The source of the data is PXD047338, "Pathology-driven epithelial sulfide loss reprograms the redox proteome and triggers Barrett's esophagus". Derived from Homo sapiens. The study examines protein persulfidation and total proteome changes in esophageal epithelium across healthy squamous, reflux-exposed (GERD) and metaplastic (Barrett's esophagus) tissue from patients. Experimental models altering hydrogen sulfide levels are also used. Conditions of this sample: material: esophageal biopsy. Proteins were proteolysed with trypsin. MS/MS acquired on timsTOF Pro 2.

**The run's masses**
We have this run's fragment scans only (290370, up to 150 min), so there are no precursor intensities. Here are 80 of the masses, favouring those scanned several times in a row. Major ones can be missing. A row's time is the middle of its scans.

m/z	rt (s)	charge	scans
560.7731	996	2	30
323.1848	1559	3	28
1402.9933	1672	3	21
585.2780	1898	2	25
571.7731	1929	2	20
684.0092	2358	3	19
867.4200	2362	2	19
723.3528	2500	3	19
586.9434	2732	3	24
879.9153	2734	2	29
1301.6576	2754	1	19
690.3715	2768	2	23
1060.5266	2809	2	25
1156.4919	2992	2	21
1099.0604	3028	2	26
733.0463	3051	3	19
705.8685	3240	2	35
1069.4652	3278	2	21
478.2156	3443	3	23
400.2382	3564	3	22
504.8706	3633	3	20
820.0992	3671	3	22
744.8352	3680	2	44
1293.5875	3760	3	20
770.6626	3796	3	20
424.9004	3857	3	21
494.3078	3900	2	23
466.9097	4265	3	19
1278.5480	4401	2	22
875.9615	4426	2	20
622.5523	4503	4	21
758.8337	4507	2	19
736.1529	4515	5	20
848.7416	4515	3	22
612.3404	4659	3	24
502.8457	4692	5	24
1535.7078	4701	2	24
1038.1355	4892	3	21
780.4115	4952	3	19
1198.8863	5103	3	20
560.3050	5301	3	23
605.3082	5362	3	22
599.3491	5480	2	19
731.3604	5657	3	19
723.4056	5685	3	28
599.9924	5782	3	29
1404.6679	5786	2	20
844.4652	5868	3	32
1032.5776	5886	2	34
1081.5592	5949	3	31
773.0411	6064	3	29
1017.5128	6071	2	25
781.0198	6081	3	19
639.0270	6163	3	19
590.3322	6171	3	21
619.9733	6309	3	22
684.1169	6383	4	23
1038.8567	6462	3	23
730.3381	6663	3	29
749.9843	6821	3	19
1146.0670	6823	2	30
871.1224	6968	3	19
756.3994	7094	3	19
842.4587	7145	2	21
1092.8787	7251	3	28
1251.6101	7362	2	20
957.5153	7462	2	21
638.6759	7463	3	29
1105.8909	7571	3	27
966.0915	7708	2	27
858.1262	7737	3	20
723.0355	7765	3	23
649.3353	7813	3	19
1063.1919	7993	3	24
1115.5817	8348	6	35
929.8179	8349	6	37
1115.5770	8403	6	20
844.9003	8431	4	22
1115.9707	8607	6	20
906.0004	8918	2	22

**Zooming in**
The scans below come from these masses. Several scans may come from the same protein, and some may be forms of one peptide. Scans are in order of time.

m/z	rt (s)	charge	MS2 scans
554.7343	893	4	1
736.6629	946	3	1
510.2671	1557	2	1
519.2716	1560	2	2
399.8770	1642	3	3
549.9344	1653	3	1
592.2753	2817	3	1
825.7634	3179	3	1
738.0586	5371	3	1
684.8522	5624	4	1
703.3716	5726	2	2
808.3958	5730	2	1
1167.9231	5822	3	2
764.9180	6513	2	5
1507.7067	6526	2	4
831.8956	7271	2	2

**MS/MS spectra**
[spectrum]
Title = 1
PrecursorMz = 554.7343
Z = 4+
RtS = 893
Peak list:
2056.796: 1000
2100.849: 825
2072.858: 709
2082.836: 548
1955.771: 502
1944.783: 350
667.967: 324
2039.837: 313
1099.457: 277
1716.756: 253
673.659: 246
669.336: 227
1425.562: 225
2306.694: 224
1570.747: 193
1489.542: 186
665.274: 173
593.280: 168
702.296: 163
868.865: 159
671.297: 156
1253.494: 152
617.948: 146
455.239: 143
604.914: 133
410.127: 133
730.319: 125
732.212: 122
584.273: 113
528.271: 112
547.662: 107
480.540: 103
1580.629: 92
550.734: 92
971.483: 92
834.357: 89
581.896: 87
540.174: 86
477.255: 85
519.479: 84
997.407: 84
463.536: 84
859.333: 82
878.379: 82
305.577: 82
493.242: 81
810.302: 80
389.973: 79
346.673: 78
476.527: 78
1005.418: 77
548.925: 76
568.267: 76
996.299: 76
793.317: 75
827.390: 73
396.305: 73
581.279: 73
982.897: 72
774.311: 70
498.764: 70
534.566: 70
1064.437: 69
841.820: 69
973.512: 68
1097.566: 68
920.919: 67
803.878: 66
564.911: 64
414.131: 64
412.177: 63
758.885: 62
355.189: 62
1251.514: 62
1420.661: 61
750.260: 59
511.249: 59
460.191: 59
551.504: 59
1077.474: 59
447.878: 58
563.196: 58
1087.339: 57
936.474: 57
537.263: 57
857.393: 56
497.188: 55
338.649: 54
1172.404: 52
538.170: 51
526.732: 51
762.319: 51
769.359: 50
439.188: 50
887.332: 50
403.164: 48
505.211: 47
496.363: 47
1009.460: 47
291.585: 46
Peptide: no reliable match

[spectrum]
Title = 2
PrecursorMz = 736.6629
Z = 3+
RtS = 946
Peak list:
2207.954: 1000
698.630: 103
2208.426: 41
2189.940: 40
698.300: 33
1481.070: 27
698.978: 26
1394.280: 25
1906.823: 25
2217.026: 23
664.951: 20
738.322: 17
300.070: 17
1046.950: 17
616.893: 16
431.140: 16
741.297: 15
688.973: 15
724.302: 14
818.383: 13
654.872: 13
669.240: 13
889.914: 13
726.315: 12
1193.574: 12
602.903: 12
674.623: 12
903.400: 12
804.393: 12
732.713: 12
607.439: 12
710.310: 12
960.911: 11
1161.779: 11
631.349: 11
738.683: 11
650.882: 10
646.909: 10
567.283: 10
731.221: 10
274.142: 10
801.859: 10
Peptide: M(+15.99)H(+15.99)EGDEGPGHHHKPGLGEGTP [0.20]; or M(+15.99)HEGDEGP(+15.99)GHHHKPGLGEGTP [0.10]
Too few site-determining ions to place the modification firmly.
Ion assignments (top candidate): y3 (274.14); b6 (731.22); b13(2+) (741.30); y18(2+) (889.91); b17(2+) (903.40); b20(2+) (1046.95); parent (2207.95)

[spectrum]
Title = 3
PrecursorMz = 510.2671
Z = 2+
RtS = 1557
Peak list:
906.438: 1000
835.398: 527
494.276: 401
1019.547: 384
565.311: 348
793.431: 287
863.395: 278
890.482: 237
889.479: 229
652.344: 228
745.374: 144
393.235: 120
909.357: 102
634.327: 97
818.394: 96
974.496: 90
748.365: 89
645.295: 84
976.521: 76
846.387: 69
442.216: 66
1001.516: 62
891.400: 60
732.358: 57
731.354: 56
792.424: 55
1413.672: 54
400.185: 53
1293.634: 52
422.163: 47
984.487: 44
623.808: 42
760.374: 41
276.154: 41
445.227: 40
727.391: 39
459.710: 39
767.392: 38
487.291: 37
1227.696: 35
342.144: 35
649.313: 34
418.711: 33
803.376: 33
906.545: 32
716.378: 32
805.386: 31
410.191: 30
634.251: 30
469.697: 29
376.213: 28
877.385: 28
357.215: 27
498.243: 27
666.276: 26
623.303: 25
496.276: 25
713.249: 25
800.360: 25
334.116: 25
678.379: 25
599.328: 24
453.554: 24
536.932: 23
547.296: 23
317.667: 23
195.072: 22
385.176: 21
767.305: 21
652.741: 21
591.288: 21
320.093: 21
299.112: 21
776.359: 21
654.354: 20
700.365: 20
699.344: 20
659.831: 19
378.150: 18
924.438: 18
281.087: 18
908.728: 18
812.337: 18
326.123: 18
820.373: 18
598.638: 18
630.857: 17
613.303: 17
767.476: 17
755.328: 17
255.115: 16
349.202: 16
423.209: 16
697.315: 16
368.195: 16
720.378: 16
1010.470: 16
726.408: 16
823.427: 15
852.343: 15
Peptide: no reliable match

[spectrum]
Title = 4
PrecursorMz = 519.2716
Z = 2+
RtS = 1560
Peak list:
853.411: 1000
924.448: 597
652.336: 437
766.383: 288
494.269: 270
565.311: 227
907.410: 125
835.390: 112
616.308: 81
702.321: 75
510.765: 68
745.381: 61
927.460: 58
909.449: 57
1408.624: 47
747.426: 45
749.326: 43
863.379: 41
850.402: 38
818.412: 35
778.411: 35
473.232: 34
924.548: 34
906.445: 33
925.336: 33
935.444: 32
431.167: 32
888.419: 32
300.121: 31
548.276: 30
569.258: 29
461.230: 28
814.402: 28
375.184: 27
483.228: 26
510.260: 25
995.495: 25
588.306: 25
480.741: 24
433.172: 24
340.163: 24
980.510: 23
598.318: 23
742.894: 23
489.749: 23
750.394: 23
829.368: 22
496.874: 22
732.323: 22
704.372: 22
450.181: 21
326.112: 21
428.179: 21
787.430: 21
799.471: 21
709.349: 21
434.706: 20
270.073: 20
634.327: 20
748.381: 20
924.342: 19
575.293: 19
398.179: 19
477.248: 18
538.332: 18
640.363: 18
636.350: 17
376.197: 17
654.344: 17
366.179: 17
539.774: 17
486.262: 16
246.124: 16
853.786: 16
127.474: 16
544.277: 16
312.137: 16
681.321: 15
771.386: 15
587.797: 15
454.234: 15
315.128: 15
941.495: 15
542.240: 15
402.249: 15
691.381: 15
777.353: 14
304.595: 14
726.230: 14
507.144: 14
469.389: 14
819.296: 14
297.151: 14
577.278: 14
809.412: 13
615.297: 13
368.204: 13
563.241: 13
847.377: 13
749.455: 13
Peptide: IASNSATAFR [0.99]
Ion assignments: y7-17(2+) (375.18); y3-17 (376.20); b5 (473.23); y4-17 (477.25); y4 (494.27); parent-18(2+) (510.26); y5-17 (548.28); y5 (565.31); y6-18 (634.33); y6 (652.34); y7 (766.38); y8 (853.41); y9-18 (906.45); y9 (924.45)

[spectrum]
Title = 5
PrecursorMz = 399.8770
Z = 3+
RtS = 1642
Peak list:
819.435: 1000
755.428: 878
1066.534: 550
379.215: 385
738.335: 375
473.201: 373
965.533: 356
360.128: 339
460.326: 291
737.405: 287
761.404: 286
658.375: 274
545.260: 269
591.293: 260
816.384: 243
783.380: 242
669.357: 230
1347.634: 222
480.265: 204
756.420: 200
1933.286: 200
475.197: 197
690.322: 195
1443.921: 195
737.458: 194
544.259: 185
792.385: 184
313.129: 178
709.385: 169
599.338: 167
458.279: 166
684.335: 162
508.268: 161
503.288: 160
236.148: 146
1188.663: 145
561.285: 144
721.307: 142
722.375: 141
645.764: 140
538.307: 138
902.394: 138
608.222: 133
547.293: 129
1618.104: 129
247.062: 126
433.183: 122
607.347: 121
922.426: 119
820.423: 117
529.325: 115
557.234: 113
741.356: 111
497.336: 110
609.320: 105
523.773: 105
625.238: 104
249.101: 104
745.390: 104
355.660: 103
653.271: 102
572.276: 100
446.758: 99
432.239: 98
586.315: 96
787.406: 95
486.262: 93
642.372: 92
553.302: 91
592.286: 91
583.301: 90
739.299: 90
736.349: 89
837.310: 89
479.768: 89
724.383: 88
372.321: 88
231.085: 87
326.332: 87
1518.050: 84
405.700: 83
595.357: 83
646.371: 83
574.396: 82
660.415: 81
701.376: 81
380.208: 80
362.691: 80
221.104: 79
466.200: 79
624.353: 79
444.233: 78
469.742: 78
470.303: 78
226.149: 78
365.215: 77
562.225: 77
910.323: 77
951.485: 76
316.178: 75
Peptide: LQHPDM(+15.99)LVTK [0.90]
Ion assignments: b3 (379.22); y8-18(2+) (469.74); b5 (591.29); y5 (607.35); b6-17 (721.31); y6 (722.38); b6 (738.34); y7 (819.44); y9-18 (1066.53)

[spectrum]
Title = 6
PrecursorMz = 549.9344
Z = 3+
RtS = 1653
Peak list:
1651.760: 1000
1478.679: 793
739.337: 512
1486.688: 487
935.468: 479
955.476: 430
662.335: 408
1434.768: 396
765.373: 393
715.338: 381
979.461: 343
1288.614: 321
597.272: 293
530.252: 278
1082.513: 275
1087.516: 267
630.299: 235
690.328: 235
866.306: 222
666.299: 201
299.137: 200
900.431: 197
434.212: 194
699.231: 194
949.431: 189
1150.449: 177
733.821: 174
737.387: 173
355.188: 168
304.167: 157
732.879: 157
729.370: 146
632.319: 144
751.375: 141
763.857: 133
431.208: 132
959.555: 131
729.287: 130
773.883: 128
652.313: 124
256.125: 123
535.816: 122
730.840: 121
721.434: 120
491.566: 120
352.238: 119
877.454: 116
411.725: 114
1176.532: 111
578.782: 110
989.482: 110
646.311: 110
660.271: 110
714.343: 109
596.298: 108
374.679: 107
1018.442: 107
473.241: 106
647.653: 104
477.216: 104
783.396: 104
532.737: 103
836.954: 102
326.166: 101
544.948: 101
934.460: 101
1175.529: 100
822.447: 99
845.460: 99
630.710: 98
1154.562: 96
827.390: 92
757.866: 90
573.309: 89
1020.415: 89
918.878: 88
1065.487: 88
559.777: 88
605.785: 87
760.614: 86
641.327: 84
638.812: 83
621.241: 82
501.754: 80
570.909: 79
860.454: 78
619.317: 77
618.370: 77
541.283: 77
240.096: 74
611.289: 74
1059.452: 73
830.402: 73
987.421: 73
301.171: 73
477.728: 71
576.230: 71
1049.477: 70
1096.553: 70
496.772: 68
Peptide: AVVYRETDPSPEER [0.90]
Ion assignments: y2 (304.17); y4 (530.25); b10(2+) (559.78); y6 (714.34); y12-17(2+) (730.84); y12(2+) (739.34); b8 (934.46); y9 (1059.45)

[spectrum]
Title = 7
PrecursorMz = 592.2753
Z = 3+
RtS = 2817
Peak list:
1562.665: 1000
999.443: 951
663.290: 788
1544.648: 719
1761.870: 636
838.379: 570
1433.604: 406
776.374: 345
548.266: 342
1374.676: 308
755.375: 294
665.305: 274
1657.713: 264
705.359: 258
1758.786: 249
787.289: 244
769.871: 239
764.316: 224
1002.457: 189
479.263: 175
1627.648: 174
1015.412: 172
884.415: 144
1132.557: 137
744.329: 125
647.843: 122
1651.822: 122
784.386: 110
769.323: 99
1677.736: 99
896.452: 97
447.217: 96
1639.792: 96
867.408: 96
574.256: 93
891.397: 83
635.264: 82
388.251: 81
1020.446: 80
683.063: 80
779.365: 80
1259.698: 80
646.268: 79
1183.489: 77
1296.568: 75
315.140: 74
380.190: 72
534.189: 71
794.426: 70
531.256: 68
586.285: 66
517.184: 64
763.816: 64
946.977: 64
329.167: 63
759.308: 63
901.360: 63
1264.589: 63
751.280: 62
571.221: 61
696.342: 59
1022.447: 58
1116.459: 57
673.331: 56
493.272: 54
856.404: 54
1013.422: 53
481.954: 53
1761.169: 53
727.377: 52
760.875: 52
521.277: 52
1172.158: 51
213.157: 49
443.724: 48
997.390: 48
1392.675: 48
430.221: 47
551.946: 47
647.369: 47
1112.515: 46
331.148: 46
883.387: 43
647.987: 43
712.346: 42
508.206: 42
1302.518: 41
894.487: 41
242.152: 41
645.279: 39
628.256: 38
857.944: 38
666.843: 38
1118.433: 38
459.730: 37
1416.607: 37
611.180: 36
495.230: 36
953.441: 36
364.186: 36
Peptide: VIEHIM(+31.99)EDLDTNADK [0.90]
Ion assignments: b2 (213.16); int IEH (380.19); y4 (447.22); b4 (479.26); int IEHI (493.27); y5 (548.27); parent-18(3+) (586.29); y6-18 (645.28); y6-17 (646.27); y6 (663.29); a6 (727.38); b6 (755.38); y7 (776.37); y14(2+) (838.38); b7 (884.42); y8 (891.40); b8 (999.44); y9-18 (1002.46); y9 (1020.45); b9 (1112.52); y10 (1183.49); y11 (1296.57); y12-17 (1416.61); y12 (1433.60); y13-18 (1544.65); y13 (1562.67); y14-18 (1657.71)

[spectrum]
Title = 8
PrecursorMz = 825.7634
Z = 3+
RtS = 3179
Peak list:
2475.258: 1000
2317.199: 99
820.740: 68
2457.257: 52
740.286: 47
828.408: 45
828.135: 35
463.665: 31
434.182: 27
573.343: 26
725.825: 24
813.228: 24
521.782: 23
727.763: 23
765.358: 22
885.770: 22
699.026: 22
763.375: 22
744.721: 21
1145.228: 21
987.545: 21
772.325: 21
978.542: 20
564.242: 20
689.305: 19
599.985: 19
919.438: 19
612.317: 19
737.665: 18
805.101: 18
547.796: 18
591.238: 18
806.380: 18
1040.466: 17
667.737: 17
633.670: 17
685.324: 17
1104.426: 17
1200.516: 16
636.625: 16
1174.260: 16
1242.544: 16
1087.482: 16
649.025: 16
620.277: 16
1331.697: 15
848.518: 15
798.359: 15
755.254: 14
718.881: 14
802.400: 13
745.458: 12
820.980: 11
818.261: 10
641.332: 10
Peptide: GTPEKANEPVKTETM(+15.99)TVSSLAIR [0.60]
Ion assignments: y10(2+) (547.80); y11(2+) (612.32); y7 (745.46); b15-18(2+) (806.38); y21 (2317.20)

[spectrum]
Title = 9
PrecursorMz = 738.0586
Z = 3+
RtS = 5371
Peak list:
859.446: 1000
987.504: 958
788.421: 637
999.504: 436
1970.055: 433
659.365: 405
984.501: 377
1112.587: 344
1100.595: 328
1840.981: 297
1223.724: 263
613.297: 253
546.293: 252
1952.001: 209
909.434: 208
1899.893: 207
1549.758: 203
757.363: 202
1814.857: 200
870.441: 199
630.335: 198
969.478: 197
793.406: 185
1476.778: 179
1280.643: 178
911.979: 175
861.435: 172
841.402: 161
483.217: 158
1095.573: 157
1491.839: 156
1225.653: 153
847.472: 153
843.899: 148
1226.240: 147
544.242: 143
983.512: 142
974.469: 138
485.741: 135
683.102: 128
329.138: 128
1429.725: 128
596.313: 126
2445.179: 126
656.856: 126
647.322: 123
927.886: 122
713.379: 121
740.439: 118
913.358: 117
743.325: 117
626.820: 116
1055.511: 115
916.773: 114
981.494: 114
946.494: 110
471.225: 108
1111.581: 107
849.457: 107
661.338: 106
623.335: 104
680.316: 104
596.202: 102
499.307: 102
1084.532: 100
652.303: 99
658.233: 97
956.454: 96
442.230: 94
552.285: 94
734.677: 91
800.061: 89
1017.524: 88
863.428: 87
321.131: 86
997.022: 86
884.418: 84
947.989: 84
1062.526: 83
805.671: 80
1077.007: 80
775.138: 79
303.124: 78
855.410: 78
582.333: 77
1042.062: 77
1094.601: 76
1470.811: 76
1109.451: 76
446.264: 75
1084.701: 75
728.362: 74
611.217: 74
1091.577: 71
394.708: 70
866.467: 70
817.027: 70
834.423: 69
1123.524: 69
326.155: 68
Peptide: EIEELKQELIQAEIQN(+0.98)GVK [0.95]; or EIEELKQELIQAEIQ(+0.98)NGVK [0.05]
Too few site-determining ions to place the modification firmly.
Ion assignments (top candidate): y7(2+) (394.71); int IQAE (442.23); b4-18 (483.22); y9-17(2+) (485.74); y5 (546.29); y6 (659.37); y7 (788.42); y15-18(2+) (847.47); y8 (859.45); b7 (870.44); y16-18(2+) (911.98); b16-18(2+) (946.49); y9-18 (969.48); b8-18 (981.49); y9 (987.50); b8 (999.50); y18(2+) (1042.06); b9-17 (1095.57); y10 (1100.60); b9 (1112.59); b10 (1225.65); y16 (1840.98); y17-18 (1952.00); y17 (1970.06)

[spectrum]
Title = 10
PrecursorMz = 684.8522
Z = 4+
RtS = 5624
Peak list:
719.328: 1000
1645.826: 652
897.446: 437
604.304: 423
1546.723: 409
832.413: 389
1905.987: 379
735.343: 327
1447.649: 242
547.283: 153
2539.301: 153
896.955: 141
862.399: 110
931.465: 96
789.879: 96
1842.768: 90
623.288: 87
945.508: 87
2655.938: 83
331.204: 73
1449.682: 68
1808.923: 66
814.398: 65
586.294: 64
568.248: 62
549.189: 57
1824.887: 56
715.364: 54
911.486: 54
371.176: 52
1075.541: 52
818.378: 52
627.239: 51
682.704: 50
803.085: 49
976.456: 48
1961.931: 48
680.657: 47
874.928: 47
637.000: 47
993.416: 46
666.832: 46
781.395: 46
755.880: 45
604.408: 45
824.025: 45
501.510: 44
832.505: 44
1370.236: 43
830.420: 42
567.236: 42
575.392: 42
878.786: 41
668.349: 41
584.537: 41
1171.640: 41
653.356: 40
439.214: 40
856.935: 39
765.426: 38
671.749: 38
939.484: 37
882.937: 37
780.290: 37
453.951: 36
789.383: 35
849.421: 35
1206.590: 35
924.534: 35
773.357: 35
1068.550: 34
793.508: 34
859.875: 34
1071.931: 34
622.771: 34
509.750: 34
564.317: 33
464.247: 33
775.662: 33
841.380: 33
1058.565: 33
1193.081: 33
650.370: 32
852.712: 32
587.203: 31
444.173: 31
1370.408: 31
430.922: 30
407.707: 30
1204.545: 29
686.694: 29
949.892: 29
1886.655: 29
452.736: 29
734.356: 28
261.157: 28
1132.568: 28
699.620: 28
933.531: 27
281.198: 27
Peptide: SVHNGAPAPVSGEKDVVFLLDGSEGVR [0.90]
Ion assignments: int FL (261.16); y3 (331.20); y8-18(2+) (407.71); y9-18(2+) (464.25); y5 (547.28); y6-18 (586.29); y6 (604.30); y19(3+) (668.35); y7 (719.33); b8 (734.36); y8 (832.41); y9 (945.51); y10-17 (1075.54); y15-17 (1645.83); y18 (1905.99)

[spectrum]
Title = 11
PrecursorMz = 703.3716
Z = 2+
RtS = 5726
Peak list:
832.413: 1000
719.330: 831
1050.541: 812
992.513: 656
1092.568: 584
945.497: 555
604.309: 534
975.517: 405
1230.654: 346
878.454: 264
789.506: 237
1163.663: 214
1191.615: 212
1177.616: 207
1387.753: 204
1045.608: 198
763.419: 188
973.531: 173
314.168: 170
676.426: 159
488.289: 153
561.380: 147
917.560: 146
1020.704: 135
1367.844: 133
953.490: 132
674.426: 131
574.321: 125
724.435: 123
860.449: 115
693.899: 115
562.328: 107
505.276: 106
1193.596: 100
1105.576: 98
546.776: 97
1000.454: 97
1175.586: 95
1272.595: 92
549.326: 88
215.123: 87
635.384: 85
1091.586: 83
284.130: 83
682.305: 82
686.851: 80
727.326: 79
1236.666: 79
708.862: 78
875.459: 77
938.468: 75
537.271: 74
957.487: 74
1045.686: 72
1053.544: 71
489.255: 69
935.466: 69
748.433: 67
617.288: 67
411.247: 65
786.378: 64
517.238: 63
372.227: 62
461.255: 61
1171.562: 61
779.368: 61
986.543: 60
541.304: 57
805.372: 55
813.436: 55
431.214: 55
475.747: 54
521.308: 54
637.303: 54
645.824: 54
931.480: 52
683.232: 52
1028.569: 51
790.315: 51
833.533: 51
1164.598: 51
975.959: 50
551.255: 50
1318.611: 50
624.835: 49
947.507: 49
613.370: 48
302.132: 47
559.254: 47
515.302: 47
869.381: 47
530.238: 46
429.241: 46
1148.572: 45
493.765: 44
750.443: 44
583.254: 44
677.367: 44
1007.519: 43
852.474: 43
Relative to scan 10, the neutral mass is about 1330.65 Da lighter. The peaks in common include that scan's y6, y7, y8 and y9.
Peptide: DVVFLLDGSEGVR [0.99]
Ion assignments: b3 (314.17); b5 (574.32); y6 (604.31); y7 (719.33); y8 (832.41); y9 (945.50); y10 (1092.57)
Probably mixed in: VDSLNDEINFLK, 2+, precursor 703.86. Ions: b3 (302.13); y4 (521.31); y7 (878.45); b9 (1000.45)

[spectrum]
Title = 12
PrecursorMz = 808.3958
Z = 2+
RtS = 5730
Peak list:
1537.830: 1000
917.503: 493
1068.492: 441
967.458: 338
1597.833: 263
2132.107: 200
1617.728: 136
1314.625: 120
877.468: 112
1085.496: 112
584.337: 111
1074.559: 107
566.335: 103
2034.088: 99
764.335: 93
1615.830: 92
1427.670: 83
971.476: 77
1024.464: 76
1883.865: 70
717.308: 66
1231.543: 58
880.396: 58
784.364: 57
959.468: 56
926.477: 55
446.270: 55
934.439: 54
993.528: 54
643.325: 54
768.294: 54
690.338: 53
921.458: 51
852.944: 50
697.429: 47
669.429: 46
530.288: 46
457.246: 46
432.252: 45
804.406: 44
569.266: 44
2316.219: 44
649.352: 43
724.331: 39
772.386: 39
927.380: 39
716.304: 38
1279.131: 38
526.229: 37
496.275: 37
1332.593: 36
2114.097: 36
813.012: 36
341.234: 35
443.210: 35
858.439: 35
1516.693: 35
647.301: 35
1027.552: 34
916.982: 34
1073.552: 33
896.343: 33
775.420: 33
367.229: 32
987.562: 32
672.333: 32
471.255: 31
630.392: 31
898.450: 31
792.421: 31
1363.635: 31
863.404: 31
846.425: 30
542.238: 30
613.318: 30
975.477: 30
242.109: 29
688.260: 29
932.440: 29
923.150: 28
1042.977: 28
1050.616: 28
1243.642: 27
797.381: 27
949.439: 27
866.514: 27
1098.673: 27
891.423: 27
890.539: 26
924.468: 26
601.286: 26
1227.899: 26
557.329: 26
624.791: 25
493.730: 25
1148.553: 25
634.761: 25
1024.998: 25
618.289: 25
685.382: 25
Peptide: GLLTYTSW(+3.99)EDALSR [0.40]
Ion assignments: b4-18 (367.23); y4 (446.27); y9-17(2+) (526.23); b5-18 (530.29); b6 (649.35); y6-18 (672.33); y6 (690.34); y7-17 (863.40); y7 (880.40); b8 (926.48); y8-18 (949.44); y8 (967.46); y9 (1068.49); y10 (1231.54); y11 (1332.59); y12-18 (1427.67)

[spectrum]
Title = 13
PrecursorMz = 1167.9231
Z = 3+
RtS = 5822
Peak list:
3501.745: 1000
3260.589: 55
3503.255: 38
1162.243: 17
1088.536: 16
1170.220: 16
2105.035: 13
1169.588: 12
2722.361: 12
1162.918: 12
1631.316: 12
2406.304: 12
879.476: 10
Peptide: QIPFPSGTPLHANSM(+15.99)VSENVIQSTAVTTVSSGTK [0.25]
Ion assignments: y9 (879.48); parent-17(3+) (1162.24); b20-18 (2105.04); b26 (2722.36); y32 (3260.59); parent (3501.75)

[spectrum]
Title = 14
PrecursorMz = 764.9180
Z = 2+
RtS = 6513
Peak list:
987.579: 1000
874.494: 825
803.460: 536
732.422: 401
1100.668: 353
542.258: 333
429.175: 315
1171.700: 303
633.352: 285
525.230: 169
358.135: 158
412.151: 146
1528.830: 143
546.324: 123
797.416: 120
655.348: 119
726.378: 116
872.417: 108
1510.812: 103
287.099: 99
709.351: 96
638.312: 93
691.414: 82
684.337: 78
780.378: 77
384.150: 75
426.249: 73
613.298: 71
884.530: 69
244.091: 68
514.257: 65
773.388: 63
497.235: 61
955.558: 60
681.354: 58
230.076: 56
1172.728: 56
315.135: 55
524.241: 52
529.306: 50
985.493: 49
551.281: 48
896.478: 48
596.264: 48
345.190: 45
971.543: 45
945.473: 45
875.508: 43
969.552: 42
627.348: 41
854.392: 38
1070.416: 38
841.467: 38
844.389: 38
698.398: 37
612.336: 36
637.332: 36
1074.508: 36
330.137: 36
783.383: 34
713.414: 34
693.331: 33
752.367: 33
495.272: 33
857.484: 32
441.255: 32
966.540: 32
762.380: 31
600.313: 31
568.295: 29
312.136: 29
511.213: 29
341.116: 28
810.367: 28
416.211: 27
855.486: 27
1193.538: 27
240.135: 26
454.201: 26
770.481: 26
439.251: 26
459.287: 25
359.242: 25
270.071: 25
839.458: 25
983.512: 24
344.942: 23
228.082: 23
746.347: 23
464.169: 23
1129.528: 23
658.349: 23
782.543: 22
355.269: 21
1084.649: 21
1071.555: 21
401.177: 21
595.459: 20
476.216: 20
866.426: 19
Peptide: NDGAAILAAVSSIAQK [0.99]
Ion assignments: b2 (230.08); int DGA (244.09); b3-17 (270.07); b3 (287.10); a4 (330.14); b4-17 (341.12); b4 (358.14); a5 (401.18); b5-17 (412.15); b5 (429.18); y4 (459.29); a6 (514.26); b6-18 (524.24); b6-17 (525.23); y5-17 (529.31); b6 (542.26); y5 (546.32); a7 (627.35); y6 (633.35); b7-18 (637.33); b7-17 (638.31); b7 (655.35); b8-17 (709.35); b8 (726.38); y7 (732.42); b9-17 (780.38); b9 (797.42); y8 (803.46); y9-17 (857.48); y9 (874.49); b10 (896.48); b11 (983.51); y10 (987.58); y11 (1100.67); y12 (1171.70); parent (1528.83)

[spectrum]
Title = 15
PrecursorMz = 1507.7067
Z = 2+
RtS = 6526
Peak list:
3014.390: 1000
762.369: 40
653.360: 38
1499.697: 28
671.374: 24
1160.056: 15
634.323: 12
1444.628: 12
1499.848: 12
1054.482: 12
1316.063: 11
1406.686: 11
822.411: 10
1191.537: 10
Peptide: VSVVANTPSGPVEAFDFDEYQPEM(+15.99)LEK [0.60]
Ion assignments: b7-18 (653.36); b7 (671.37); y6 (762.37); y11 (1444.63); parent (3014.39)

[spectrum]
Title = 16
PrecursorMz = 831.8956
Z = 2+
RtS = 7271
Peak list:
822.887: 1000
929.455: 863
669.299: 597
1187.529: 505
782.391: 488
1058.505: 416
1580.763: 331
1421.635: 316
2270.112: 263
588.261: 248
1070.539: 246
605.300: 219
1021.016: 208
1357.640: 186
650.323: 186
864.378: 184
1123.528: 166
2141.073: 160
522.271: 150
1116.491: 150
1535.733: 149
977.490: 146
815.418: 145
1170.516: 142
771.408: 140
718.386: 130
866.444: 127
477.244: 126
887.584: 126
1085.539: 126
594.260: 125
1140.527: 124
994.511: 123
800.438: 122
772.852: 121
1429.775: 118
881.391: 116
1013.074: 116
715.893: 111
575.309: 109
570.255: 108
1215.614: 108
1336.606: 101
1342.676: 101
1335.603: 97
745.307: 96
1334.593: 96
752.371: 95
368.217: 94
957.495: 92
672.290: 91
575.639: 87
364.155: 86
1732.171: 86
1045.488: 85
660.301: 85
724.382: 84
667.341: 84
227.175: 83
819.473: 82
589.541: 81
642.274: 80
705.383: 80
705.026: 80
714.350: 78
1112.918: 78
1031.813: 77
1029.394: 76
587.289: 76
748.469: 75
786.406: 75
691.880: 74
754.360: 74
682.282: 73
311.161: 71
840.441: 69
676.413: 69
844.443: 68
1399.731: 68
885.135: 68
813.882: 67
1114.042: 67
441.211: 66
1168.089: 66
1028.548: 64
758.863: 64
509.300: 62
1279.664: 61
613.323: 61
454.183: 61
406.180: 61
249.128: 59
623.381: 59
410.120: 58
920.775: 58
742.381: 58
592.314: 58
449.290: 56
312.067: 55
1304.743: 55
Peptide: QLSFEEFIM(+15.99)LM(+31.99)AR [0.85]
Ion assignments: y4 (522.27); b5-18 (587.29); b5-17 (588.26); b5 (605.30); y5 (669.30); y6-64 (718.39); y12-18(2+) (758.86); y6 (782.39); parent-18(2+) (822.89); b7-17 (864.38); b7 (881.39); y7 (929.46); y8 (1058.51); b9-18 (1123.53); y9-17 (1170.52); y9 (1187.53); y10 (1334.59); y10 13C (1335.60); y10 13C2 (1336.61); y11-64 (1357.64); y11 (1421.64)

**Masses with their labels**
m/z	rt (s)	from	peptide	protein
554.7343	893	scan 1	unknown	-
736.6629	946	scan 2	M(+15.99)H(+15.99)EGDEGPGHHHKPGLGEGTP (only a guess)	S100A9, if the peptide is right
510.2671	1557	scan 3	unknown	-
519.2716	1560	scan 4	IASNSATAFR	COL6A3
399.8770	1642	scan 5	LQHPDM(+15.99)LVTK	EPB41L1
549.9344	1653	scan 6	AVVYRETDPSPEER	EPB41L1
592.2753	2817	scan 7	VIEHIM(+31.99)EDLDTNADK	S100A9
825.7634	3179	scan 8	GTPEKANEPVKTETM(+15.99)TVSSLAIR (uncertain)	a variant or close relative of EPB41L1, if the peptide is right
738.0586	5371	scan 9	EIEELKQELIQAEIQN(+0.98)GVK (site uncertain)	AIMP1
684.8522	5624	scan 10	SVHNGAPAPVSGEKDVVFLLDGSEGVR	COL6A3
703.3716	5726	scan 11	DVVFLLDGSEGVR	COL6A3
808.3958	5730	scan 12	GLLTYTSW(+3.99)EDALSR (only a guess)	NDUFS1, if the peptide is right
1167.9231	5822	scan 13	QIPFPSGTPLHANSM(+15.99)VSENVIQSTAVTTVSSGTK (only a guess)	AIMP1, if the peptide is right
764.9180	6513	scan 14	NDGAAILAAVSSIAQK	NDUFS1
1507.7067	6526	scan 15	VSVVANTPSGPVEAFDFDEYQPEM(+15.99)LEK (uncertain)	COL6A3, if the peptide is right
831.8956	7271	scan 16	QLSFEEFIM(+15.99)LM(+31.99)AR	S100A9

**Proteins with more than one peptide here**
- Scans 4, 10 and 11: 3 peptides of Collagen alpha-3(VI) chain (COL6A3, P12111). These scans cover residues 1015-1041 and 1789-1798 of its 3177 residues. Scan 15 may belong here too.
- Scans 5 and 6: 2 peptides of Band 4.1-like protein 1 (EPB41L1, Q9H4G0). These scans cover residues 851-874 of its 881 residues. Scan 8 may belong here too.
- Scans 7 and 16: 2 peptides of Protein S100-A9 (S100A9, P06702). These scans cover residues 58-85 of its 114 residues. Scan 2 may belong here too.